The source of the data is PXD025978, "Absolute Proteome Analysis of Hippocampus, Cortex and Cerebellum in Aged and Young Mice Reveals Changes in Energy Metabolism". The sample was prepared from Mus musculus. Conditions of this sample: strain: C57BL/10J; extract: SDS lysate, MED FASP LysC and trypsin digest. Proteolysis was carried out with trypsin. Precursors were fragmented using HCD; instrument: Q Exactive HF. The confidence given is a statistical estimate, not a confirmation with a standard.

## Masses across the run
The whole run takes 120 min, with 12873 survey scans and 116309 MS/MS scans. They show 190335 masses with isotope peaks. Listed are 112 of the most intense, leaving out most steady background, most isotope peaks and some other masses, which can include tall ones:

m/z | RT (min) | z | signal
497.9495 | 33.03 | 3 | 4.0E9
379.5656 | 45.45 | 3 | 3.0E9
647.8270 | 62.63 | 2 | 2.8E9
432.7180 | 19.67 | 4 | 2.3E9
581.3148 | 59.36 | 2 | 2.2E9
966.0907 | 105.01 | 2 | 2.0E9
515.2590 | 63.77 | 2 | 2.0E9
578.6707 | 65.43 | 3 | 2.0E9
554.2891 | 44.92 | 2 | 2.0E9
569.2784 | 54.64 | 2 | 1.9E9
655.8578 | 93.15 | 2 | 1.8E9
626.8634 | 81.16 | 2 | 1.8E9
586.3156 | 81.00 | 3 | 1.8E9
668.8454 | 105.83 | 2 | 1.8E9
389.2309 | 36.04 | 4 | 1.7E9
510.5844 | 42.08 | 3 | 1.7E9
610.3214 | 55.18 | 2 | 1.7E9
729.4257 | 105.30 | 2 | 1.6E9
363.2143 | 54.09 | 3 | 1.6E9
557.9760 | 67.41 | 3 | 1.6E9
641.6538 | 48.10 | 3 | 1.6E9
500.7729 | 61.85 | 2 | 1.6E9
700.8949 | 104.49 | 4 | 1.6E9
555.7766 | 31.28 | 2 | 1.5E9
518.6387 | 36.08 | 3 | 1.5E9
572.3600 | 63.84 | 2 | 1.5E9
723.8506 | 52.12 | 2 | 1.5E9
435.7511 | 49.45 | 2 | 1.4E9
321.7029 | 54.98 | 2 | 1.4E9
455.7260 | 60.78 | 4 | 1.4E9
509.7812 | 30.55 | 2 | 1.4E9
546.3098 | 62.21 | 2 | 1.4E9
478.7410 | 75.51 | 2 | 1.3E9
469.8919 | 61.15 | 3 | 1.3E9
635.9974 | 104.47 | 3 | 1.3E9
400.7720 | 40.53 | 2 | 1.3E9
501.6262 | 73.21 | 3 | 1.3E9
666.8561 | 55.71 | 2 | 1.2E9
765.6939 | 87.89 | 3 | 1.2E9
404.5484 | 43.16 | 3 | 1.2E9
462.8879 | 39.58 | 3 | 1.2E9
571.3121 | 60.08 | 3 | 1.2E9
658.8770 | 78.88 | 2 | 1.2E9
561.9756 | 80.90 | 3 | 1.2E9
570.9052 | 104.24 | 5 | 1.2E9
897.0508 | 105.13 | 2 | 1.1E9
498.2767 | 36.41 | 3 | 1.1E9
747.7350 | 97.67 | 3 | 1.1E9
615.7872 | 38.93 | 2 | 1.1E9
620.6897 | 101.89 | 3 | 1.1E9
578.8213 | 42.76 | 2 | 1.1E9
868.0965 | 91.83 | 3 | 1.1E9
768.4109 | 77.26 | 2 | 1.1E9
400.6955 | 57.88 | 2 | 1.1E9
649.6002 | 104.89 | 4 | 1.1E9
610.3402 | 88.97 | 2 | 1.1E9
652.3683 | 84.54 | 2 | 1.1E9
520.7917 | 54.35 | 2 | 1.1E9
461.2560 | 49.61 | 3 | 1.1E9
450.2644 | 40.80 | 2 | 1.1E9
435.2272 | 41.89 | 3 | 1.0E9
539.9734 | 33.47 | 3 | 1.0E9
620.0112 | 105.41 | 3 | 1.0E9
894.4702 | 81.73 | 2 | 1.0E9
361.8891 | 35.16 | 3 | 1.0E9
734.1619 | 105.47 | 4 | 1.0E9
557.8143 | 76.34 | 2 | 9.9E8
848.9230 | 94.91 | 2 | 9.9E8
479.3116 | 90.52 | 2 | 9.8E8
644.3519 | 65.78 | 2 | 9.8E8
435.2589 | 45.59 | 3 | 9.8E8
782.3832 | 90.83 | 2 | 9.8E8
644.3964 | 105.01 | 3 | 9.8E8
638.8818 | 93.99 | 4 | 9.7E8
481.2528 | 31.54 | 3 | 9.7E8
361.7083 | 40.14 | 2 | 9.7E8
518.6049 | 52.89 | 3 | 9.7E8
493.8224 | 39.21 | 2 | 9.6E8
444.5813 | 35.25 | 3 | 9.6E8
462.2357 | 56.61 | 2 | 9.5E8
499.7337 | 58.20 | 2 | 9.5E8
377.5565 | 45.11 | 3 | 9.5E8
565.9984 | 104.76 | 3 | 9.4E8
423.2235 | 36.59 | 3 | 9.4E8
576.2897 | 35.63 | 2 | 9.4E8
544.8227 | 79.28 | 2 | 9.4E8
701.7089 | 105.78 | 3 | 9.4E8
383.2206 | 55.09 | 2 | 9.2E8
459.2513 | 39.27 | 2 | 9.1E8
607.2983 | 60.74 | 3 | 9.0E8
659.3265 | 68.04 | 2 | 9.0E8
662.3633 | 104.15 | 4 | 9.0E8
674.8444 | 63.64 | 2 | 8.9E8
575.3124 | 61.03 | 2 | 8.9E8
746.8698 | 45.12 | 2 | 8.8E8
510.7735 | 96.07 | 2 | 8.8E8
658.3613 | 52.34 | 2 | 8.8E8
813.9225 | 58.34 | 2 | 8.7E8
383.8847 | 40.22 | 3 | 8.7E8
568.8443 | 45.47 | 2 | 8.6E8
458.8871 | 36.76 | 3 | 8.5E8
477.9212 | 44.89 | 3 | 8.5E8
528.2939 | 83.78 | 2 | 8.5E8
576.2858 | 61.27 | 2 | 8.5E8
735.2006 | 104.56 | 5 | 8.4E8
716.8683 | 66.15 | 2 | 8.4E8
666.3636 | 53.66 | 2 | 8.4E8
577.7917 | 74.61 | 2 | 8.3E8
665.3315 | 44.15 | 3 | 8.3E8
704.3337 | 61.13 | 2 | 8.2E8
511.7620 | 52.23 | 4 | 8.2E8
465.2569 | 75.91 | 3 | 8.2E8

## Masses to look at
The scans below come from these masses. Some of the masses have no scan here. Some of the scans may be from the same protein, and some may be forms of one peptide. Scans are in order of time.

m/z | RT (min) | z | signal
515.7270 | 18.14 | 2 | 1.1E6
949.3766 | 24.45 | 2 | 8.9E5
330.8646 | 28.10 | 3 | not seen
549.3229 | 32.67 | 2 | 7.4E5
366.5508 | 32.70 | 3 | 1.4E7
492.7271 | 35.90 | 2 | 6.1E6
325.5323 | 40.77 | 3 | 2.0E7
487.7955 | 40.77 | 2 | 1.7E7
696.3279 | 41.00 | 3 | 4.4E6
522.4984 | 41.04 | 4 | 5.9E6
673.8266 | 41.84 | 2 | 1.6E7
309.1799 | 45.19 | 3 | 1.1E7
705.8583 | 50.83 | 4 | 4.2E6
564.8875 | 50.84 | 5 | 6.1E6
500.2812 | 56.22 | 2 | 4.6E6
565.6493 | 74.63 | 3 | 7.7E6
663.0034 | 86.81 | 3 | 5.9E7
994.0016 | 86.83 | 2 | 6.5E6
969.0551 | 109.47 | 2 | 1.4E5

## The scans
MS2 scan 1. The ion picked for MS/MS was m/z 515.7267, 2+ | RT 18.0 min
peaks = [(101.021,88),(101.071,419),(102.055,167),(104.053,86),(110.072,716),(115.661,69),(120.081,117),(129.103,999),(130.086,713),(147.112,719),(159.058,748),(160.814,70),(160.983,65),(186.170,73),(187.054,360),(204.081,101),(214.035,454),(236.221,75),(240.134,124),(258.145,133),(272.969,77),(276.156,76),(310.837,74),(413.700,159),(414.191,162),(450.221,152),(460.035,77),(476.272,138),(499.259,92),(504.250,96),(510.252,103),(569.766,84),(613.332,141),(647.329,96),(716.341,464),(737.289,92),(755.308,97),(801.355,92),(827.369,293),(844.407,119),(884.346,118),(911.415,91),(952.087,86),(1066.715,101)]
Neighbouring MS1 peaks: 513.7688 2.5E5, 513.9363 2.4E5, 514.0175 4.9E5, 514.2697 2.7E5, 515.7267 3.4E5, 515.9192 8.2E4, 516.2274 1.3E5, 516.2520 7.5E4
Proposed peptide: no reliable match

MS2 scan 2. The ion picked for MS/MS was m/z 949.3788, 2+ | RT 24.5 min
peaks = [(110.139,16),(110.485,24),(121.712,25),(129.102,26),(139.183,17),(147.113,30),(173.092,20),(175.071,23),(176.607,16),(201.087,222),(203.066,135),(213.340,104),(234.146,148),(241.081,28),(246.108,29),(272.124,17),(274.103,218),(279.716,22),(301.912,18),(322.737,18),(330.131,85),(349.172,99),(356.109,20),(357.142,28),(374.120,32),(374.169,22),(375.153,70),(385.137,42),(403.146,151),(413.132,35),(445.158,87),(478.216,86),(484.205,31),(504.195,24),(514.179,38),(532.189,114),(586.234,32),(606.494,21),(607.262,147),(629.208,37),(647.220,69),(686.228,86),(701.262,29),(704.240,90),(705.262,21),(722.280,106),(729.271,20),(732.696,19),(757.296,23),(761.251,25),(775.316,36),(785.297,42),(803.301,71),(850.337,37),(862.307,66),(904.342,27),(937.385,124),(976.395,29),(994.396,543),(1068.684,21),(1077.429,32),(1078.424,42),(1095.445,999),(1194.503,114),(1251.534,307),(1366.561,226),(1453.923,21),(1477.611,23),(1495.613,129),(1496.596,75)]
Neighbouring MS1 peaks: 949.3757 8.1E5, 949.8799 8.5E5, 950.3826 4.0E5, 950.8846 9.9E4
Proposed peptide: SDAEEDGVTGSQDEEDSK
Probability correct: 0.99
Other candidates: nothing close
What each peak is:
y1-18	129.102
y1	147.113
internal AE-28	173.092
a2	175.071
internal AE	201.087
b2	203.066
y2	234.146
a3	246.108
internal DGV	272.124
b3	274.103
internal AEE	330.131
y3	349.172
internal EED-18	356.109
internal EED	374.120
internal TGSQ	374.169
a4	375.153
b4-18	385.137
b4	403.146
internal DAEE	445.158
y4	478.216
a5	504.195
b5-18	514.179
b5	532.189
y5	607.262
b6-18	629.208
b6	647.220
b7-18	686.228
b7	704.240
y6-17	705.262
y6	722.280
a8	775.316
b8-18	785.297
b8	803.301
y7	850.337
b9	904.342
y8	937.385
y9-18	976.395
y9	994.396
y10-18	1077.429
y10-17	1078.424
y10	1095.445
y11	1194.503
y12	1251.534
y13	1366.561
y14-18	1477.611
y14	1495.613

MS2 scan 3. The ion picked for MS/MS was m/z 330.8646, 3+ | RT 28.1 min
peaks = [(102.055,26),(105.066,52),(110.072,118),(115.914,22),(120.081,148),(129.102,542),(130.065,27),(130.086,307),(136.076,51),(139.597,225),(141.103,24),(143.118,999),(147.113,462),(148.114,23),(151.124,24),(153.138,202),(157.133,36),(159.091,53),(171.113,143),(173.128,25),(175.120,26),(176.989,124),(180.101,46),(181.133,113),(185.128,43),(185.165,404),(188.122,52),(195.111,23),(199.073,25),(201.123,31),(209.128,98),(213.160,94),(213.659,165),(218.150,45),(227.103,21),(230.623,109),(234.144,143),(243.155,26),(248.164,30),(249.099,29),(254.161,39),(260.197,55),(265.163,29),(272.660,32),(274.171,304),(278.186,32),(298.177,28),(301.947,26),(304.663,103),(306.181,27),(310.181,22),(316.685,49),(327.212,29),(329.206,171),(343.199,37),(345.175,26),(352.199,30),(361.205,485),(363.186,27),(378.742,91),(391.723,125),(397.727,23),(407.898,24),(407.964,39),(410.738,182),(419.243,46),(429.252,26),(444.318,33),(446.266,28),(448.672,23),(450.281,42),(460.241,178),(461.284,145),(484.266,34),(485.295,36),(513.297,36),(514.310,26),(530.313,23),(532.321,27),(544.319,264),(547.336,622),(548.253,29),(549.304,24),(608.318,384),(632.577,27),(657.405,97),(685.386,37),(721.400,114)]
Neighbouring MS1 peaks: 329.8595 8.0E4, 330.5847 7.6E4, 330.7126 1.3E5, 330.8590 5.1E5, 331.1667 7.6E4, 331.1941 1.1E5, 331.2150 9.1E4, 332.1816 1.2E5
Proposed peptide: GLVLM[Oxidation]SRAK
Probability correct: 0.99
Other candidates: nothing close
What each peak is:
y1-18	129.102
y1-17	130.086
a2	143.118
y1	147.113
y1+i	148.114
b2	171.113
y2-17	201.123
y2	218.150
y5^2	304.663
y6-64^2	329.206
y6-18^2	352.199
y6^2	361.205
y7-64^2	378.742
y7^2	410.738
y4	461.284
y5-64	544.319
y5	608.318
y6-64	657.405
y6	721.400

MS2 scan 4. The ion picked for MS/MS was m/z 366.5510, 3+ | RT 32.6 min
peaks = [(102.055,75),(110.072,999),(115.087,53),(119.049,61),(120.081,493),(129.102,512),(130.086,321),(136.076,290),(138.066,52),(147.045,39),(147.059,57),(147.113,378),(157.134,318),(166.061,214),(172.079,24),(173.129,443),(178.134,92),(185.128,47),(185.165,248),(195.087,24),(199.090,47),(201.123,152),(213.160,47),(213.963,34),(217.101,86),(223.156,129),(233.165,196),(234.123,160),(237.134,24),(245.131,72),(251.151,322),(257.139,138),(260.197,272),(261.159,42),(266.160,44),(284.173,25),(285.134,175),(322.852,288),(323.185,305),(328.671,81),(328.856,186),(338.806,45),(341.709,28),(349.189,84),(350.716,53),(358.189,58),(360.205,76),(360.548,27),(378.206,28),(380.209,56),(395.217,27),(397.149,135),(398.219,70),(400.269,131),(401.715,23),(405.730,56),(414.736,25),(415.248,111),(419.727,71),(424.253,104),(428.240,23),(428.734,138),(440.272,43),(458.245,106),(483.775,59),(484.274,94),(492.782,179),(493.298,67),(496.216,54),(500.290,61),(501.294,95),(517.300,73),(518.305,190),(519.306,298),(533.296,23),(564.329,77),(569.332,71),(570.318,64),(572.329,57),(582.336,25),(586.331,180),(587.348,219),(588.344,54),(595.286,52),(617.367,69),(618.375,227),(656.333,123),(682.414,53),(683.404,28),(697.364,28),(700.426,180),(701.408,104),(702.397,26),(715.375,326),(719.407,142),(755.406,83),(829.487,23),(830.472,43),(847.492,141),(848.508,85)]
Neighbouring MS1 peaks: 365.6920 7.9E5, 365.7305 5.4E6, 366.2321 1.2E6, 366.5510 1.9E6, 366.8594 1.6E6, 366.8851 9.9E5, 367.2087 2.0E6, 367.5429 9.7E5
Proposed peptide: LHFIFRHK
Probability correct: 0.99
Other candidates: nothing close
What each peak is:
H immonium	110.072
F immonium	120.081
y1-18	129.102
y1-17	130.086
y1	147.113
a2	223.156
b2	251.151
y2-18	266.160
y2	284.173
y7^3	328.856
y5^2	350.716
precursor-18^3	360.548
b3-18	380.209
b3	398.219
y6^2	424.253
y3	440.272
y7-17^2	484.274
y7^2	492.782
b4-18	493.298
internal FIFR	564.329
y4-18	569.332
y4-17	570.318
y4	587.348
y5-17	683.404
y5	700.426
y6-17	830.472
y6	847.492

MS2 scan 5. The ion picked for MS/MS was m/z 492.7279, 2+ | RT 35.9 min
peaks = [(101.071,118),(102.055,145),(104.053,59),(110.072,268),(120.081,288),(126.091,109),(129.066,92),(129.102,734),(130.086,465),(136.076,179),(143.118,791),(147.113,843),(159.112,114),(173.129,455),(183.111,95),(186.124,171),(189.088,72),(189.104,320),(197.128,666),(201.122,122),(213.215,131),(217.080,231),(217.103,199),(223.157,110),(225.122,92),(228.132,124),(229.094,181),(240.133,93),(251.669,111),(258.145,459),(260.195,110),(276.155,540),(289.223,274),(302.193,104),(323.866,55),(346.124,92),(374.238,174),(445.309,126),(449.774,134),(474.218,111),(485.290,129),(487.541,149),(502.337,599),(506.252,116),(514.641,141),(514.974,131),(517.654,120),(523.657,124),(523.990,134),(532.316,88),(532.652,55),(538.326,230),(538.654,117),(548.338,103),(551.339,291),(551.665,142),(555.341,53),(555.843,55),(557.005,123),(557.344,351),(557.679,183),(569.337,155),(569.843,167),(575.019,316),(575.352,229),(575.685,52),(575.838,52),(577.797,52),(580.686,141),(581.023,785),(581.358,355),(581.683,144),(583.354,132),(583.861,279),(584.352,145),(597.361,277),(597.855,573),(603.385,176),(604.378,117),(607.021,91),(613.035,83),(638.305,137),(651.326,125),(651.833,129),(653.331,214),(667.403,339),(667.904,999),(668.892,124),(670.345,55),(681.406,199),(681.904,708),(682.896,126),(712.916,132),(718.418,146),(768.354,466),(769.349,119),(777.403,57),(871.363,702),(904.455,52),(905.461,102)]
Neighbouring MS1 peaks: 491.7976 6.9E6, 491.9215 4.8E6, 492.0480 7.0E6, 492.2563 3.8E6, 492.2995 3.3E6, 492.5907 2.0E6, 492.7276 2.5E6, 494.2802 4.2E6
Proposed peptide: ICDFSNASK
Probability correct: 0.99
Other candidates: nothing close
What each peak is:
F immonium	120.081
y1-18	129.102
y1-17	130.086
y1	147.113
a2	189.104
b2	217.103
y5	506.252
y6	653.331
y7	768.354
y8	871.363

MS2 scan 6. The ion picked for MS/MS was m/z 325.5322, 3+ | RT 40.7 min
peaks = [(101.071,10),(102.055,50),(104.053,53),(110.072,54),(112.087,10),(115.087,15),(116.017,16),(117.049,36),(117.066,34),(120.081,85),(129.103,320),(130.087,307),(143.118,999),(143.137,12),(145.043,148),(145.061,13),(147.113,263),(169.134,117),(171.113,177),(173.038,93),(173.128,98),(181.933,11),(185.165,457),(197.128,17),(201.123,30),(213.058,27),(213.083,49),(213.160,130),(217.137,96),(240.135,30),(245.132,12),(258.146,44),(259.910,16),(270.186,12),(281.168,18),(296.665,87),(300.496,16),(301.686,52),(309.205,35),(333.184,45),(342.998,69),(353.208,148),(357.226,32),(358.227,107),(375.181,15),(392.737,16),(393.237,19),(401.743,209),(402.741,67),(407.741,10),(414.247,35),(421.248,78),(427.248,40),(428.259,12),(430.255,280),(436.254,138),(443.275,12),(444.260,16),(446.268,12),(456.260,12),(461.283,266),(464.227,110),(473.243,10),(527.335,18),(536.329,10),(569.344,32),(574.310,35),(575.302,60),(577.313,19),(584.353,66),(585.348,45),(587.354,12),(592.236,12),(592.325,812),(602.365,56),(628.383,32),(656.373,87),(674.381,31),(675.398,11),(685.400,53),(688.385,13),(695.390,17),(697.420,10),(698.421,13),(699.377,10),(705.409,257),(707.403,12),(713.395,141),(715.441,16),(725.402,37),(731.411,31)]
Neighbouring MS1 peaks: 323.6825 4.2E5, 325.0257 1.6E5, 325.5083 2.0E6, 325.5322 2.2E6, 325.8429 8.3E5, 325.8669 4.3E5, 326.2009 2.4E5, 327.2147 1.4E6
Compared with scan 3, this peptide measures about 16.00 Da lighter. The peaks in common include that scan's b2, y1 and y4. Shifted by that mass, divided by the ion's charge: that scan's y5 to 592.325, y5^2 to 296.665, y6 to 705.409, y6^2 to 353.208, y7^2 to 402.741.
Proposed peptide: GLVLMSRAK
Probability correct: 0.99
Other candidates: nothing close
What each peak is:
M immonium	104.053
R-17 immonium	112.087
y1-18	129.103
y1-17	130.087
a2	143.118
y1	147.113
b2	171.113
internal LV-28	185.165
y2-17	201.123
internal LV	213.160
internal LM-28	217.137
internal LM	245.132
y5^2	296.665
y6^2	353.208
y3-17	357.226
internal MSR	375.181
y7^2	402.741
y4-18	443.275
y4-17	444.260
y4	461.283
y5-18	574.310
y5-17	575.302
y5	592.325
y6-17	688.385
y6	705.409

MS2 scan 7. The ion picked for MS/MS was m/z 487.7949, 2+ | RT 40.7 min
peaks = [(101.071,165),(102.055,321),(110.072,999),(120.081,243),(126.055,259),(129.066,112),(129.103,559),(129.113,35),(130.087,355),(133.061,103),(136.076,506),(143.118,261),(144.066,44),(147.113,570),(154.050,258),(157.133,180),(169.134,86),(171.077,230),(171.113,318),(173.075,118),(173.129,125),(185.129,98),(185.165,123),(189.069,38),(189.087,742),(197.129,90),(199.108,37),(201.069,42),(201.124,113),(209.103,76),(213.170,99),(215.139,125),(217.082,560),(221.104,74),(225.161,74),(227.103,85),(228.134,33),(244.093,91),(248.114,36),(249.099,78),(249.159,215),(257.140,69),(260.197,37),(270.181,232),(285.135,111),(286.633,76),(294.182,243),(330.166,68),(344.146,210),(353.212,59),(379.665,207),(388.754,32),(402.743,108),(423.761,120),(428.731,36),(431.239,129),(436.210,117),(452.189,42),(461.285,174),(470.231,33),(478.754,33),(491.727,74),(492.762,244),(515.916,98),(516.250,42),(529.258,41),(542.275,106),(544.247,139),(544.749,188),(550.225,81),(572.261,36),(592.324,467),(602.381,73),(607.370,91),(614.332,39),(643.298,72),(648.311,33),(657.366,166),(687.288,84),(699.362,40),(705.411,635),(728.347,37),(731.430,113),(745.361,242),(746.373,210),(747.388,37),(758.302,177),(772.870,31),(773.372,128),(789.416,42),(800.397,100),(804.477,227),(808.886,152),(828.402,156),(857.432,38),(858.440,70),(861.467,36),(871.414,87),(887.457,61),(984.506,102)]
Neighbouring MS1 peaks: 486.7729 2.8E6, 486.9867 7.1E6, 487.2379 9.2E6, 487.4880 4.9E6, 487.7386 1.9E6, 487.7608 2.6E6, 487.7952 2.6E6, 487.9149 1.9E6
Same neutral mass as scan 6, in a different charge state and at about the same time. The peaks in common include that scan's b2, y1, y4, y5, y6, y6^2 and y7^2.
Proposed peptide: GLVLMSRAK
Probability correct: 0.98
Other candidates: nothing close
What each peak is:
y1-18	129.103
R immonium	129.113
y1-17	130.087
a2	143.118
y1	147.113
b2	171.113
y2-17	201.124
b3	270.181
y6^2	353.212
y7^2	402.743
y4	461.285
y5	592.324
y6	705.411
y7	804.477

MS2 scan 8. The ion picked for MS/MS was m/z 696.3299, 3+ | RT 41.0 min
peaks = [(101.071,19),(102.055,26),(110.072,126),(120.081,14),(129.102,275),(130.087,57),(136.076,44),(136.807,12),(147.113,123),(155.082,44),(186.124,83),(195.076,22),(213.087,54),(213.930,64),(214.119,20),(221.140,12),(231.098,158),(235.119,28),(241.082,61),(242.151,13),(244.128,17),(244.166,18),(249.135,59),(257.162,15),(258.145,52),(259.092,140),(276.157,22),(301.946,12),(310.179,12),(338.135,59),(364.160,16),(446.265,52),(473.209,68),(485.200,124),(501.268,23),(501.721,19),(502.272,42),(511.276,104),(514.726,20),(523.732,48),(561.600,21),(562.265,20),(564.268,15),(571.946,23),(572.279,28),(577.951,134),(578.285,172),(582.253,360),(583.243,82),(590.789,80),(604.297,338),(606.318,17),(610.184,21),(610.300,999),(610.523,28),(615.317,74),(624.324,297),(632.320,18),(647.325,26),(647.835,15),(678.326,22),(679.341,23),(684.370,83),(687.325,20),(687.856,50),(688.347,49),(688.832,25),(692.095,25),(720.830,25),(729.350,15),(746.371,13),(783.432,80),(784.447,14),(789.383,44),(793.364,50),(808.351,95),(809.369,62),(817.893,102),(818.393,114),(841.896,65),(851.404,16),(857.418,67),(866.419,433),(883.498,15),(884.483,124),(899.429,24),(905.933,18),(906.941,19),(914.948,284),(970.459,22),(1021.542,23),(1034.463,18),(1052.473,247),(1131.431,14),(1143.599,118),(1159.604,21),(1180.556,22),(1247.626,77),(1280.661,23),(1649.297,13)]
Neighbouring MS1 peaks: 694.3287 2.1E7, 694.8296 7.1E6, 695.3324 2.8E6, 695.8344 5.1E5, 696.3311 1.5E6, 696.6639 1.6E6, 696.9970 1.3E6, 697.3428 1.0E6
Proposed peptide: EEPPGSQDPEHTVTHGLEK
Probability correct: 0.99
Other candidates: nothing close
What each peak is:
Q immonium	101.071
a1	102.055
H immonium	110.072
y1-18	129.102
y1-17	130.087
y1	147.113
a2	231.098
b2-18	241.082
y2-18	258.145
b2	259.092
y2	276.157
b3-18	338.135
internal PEH	364.160
y4	446.265
internal PGSQD	485.200
y9-18^2	502.272
y9^2	511.276
y16^3	577.951
y16^3+i	578.285
internal PPGSQD	582.253
y17^3	610.300
y11-18^2	615.317
y11^2	624.324
y6	684.370
y7	783.432
y14^2	789.383
y15-17^2	809.369
y15^2	817.893
y15^2+i	818.393
y16-18^2	857.418
y16^2	866.419
y8	884.483
y17-18^2	905.933
y17^2	914.948
y18-18^2	970.459
y9	1021.542
y11	1247.626

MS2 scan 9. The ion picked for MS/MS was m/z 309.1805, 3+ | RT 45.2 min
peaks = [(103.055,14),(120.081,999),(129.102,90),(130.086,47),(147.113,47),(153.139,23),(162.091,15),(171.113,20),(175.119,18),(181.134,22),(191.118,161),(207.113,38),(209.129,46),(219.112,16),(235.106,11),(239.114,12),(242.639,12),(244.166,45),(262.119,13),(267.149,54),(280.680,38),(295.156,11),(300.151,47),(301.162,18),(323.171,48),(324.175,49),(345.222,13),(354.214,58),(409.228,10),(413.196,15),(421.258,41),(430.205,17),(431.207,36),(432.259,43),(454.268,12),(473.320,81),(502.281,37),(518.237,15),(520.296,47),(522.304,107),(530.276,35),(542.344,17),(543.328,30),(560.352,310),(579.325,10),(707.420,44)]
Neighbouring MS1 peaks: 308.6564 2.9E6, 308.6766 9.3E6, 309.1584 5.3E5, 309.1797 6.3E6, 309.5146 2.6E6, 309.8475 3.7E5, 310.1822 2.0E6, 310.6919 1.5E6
Proposed peptide: AFFSGRLK
Probability correct: 0.99
Other candidates: nothing close
What each peak is:
F immonium	120.081
y1-18	129.102
y1-17	130.086
y1	147.113
a2	191.118
internal FS-28	207.113
b2	219.112
internal FS	235.106
y5^2	280.680
internal SGR	301.162
y6^2	354.214
y4	473.320
y5-18	542.344
y5-17	543.328
y5	560.352
y6	707.420

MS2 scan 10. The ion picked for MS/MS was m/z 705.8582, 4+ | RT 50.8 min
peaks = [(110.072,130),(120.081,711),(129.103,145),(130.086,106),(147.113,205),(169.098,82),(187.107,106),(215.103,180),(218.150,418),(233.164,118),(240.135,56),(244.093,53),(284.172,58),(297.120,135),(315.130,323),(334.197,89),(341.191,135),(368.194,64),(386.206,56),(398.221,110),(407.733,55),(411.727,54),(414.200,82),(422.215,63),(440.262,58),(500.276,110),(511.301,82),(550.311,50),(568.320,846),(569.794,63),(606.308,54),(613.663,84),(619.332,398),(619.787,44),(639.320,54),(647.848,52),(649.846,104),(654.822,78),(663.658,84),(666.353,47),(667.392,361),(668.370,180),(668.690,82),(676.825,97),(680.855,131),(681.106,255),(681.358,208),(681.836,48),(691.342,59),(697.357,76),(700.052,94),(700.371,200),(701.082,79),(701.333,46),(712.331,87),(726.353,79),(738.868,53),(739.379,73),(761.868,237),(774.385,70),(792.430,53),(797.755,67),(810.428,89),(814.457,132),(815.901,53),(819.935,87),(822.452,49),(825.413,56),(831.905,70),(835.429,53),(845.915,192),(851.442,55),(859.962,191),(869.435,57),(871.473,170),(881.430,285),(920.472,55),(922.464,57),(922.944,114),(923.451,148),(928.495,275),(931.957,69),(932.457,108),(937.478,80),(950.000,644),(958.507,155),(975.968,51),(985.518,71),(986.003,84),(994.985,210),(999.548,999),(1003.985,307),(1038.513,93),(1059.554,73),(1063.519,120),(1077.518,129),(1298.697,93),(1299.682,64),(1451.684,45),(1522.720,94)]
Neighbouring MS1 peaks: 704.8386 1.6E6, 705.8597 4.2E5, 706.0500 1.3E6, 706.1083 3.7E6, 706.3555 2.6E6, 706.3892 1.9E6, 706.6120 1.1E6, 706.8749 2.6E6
Proposed peptide: VDSEGISPNRTSHAAPAATSGFVGAVGHK
Probability correct: 0.99
Other candidates: nothing close
What each peak is:
H immonium	110.072
F immonium	120.081
y1-18	129.103
y1-17	130.086
y1	147.113
internal AP	169.098
a2	187.107
b2	215.103
internal AAP	240.135
y2	284.172
y7^2	334.197
y3	341.191
y8^2	407.733
y4	440.262
y5	511.301
y6	568.320
y14^2	649.846
y7	667.392
b13-18^2	681.836
b14^2	726.353
b15^2	761.868
y8	814.457
b17^2	845.915
y27^3	869.435
y9	871.473
b18^2	881.430
b19-18^2	922.944
b19-17^2	923.451
b19^2	931.957
b19^2+i	932.457
y10	958.507
b21-18^2	994.985
b21^2	1003.985
y11	1059.554
b22^2	1077.518
y14	1298.697
b14	1451.684
b15	1522.720

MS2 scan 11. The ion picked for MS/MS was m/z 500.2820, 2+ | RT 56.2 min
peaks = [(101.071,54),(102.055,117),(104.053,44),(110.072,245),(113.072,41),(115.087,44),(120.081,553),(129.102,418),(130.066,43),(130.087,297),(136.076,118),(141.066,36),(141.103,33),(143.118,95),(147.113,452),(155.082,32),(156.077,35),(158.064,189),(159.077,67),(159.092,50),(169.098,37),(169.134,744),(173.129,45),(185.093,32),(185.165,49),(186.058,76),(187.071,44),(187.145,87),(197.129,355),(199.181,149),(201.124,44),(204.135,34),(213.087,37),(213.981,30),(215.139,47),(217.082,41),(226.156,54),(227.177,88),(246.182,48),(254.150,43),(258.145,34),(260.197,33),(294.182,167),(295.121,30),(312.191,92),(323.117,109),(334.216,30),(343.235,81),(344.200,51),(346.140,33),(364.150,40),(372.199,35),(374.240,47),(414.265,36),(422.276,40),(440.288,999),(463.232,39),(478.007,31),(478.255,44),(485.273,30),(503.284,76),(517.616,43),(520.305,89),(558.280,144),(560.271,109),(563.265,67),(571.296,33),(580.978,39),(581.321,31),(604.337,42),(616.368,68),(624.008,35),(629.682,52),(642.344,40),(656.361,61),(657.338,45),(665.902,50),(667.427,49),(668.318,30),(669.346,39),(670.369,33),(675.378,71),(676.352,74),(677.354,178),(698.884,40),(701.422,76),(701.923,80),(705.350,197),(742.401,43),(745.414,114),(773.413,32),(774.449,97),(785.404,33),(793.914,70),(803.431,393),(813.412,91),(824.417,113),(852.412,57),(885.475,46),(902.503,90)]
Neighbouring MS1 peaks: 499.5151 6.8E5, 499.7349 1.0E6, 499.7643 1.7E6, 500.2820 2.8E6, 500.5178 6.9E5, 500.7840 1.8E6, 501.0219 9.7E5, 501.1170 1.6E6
Proposed peptide: PVFTDPPVK
Probability correct: 0.90
Other candidates: nothing close
What each peak is:
F immonium	120.081
y1-18	129.102
y1-17	130.087
y1	147.113
a2	169.134
internal DP-28	185.093
b2	197.129
internal DP	213.087
internal TD	217.082
y2	246.182
y3	343.235
b3	344.200
internal FTD-18	346.140
internal FTD	364.150
y4-18	422.276
y4	440.288
b5	560.271
y6	656.361
y7	803.431
y8-17	885.475
y8	902.503
Further peaks fit a co-eluting peptide: RSGAWFFK, 2+, precursor 499.77. Ions: y2 294.182, b4 372.199, b5 558.280, b6 705.350, b7 852.412

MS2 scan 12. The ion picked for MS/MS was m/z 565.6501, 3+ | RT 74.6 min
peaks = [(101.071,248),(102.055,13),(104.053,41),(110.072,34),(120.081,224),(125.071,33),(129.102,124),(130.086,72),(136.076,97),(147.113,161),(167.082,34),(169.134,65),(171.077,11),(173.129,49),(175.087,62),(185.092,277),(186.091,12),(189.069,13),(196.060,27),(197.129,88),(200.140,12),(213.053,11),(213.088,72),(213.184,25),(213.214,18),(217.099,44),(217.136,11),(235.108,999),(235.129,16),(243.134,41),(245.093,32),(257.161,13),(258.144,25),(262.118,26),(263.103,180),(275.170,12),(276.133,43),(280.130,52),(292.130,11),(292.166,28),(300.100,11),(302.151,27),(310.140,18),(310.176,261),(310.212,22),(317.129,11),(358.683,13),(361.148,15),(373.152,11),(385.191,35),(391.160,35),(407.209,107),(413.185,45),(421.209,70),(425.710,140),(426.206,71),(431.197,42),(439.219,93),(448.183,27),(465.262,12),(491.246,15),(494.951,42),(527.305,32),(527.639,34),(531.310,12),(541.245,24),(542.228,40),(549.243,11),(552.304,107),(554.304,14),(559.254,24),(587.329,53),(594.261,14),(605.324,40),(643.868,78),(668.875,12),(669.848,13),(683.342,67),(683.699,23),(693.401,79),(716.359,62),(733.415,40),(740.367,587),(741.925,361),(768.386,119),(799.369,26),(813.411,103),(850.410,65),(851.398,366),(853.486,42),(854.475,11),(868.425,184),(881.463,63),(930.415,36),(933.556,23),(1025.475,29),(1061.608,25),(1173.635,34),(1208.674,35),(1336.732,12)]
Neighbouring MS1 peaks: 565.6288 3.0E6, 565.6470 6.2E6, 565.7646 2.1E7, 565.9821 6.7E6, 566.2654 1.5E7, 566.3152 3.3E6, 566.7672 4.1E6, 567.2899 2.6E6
Proposed peptide: DPPVLPRIQEQFQK
Probability correct: 0.90
Other candidates: nothing close
What each peak is:
Q immonium	101.071
E immonium	102.055
F immonium	120.081
y1-18	129.102
y1-17	130.086
y1	147.113
a2	185.092
b2	213.088
y2-18	257.161
y2-17	258.144
y2	275.170
b3-18	292.130
b3	310.140
internal PVL	310.212
y12^3	494.951
y13^3	527.305
y13^3+i	527.639
y9^2	587.329
y10^2	643.868
y11^2	693.401
y12-17^2	733.415
y12^2	741.925
y9	1173.635
Further peaks fit a co-eluting peptide: DFQGMLEYK, 2+, precursor 565.76. Ions: b2 263.103, y2 310.176, b3 391.160, y3 439.219, b4 448.183, y4 552.304, y5 683.342, y6 740.367, y7 868.425

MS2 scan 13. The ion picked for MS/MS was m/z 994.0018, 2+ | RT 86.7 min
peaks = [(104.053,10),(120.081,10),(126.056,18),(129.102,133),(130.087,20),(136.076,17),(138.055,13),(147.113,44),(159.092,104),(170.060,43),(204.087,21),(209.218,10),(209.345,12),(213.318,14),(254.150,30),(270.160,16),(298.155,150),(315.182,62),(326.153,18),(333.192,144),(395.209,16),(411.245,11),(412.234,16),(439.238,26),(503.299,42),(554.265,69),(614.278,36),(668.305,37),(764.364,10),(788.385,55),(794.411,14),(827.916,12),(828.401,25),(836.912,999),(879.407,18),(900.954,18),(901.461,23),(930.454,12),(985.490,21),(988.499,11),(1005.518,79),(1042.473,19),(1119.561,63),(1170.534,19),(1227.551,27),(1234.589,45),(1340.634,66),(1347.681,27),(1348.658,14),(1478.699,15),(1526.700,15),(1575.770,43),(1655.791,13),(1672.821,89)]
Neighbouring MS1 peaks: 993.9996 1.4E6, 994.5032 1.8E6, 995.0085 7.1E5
Proposed peptide: WKPPMIDNPNYQGIWK
Probability correct: 0.99
Other candidates: nothing close
What each peak is:
M immonium	104.053
y1-18	129.102
y1-17	130.087
Y immonium	136.076
y1	147.113
W immonium	159.092
b2-17	298.155
b2	315.182
internal PPM	326.153
y2	333.192
b3-17	395.209
b3	412.234
internal PPMI	439.238
y4	503.299
internal PPMID	554.265
internal PPMIDN	668.305
y13^2	788.385
y6	794.411
b14^2	827.916
y14-17^2	828.401
y14^2	836.912
y15^2	900.954
y15^2+i	901.461
precursor-17^2	985.490
y8-17	988.499
y8	1005.518
y9	1119.561
y10	1234.589
y11	1347.681
y12	1478.699
y13	1575.770
y14-17	1655.791
y14	1672.821

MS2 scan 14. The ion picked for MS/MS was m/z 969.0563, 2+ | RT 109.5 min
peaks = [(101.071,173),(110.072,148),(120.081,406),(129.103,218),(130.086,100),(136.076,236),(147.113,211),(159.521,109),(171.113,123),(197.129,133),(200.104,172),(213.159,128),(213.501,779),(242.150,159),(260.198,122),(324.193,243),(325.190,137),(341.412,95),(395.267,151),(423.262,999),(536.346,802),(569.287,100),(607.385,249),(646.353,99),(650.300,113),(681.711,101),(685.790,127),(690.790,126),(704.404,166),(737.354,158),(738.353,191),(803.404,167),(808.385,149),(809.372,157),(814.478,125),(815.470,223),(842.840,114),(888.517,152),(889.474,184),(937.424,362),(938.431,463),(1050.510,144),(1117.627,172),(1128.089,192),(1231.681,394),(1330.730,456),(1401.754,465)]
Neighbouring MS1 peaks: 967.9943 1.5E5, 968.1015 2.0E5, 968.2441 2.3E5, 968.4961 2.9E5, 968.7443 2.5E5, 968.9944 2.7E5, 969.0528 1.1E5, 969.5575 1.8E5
Proposed peptide: [Gln->pyro-Glu]-QLVVLAVEDVALALMEIK
Probability correct: 0.99
Other candidates: nothing close
What each peak is:
Q immonium	101.071
y1-18	129.103
y1-17	130.086
y1	147.113
internal AV	171.113
a2	197.129
internal LV	213.159
y2	260.198
b3	324.193
a4	395.267
b4	423.262
b5	536.346
b6	607.385
y6	704.404
y8	888.517
y12	1330.730

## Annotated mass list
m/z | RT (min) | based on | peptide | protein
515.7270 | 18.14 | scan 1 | unassigned | -
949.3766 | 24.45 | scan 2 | SDAEEDGVTGSQDEEDSK | Canx
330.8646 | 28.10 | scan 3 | GLVLM[Oxidation]SRAK | Canx
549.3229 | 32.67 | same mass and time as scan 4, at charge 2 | LHFIFRHK | Canx
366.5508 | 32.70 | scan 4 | LHFIFRHK | Canx
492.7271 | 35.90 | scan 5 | ICDFSNASK | Hsd17b4
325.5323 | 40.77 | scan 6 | GLVLMSRAK | Canx
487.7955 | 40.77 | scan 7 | GLVLMSRAK | Canx
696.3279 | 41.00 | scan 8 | EEPPGSQDPEHTVTHGLEK | Nudcd3
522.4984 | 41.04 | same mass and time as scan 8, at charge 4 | EEPPGSQDPEHTVTHGLEK | Nudcd3
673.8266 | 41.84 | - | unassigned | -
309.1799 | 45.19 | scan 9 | AFFSGRLK | Hsd17b4
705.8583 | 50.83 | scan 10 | VDSEGISPNRTSHAAPAATSGFVGAVGHK | Hsd17b4
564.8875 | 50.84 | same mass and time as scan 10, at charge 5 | VDSEGISPNRTSHAAPAATSGFVGAVGHK | Hsd17b4
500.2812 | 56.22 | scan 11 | PVFTDPPVK | -
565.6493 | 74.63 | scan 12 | DPPVLPRIQEQFQK | Nudcd3
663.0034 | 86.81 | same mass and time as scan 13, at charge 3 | WKPPMIDNPNYQGIWK | Canx
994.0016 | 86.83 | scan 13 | WKPPMIDNPNYQGIWK | Canx
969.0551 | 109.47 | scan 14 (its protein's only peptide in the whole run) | [Gln->pyro-Glu]-QLVVLAVEDVALALMEIK | Gas6 (rests on one peptide)

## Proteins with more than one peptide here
- Scans 2, 3, 4, 6, 7 and 13: 4 peptides of Calnexin (Canx, P35564). These scans cover residues 120-128, 201-208, 384-399 and 553-570 of its 591 residues.
- Scans 5, 9 and 10: 3 peptides of Peroxisomal multifunctional enzyme type 2 (Hsd17b4, P51660). These scans cover residues 276-284, 302-330 and 707-714 of its 735 residues.
- Scans 8 and 12: 2 peptides of NudC domain-containing protein 3 (Nudcd3, Q8R1N4). These scans cover residues 132-150 and 166-179 of its 363 residues.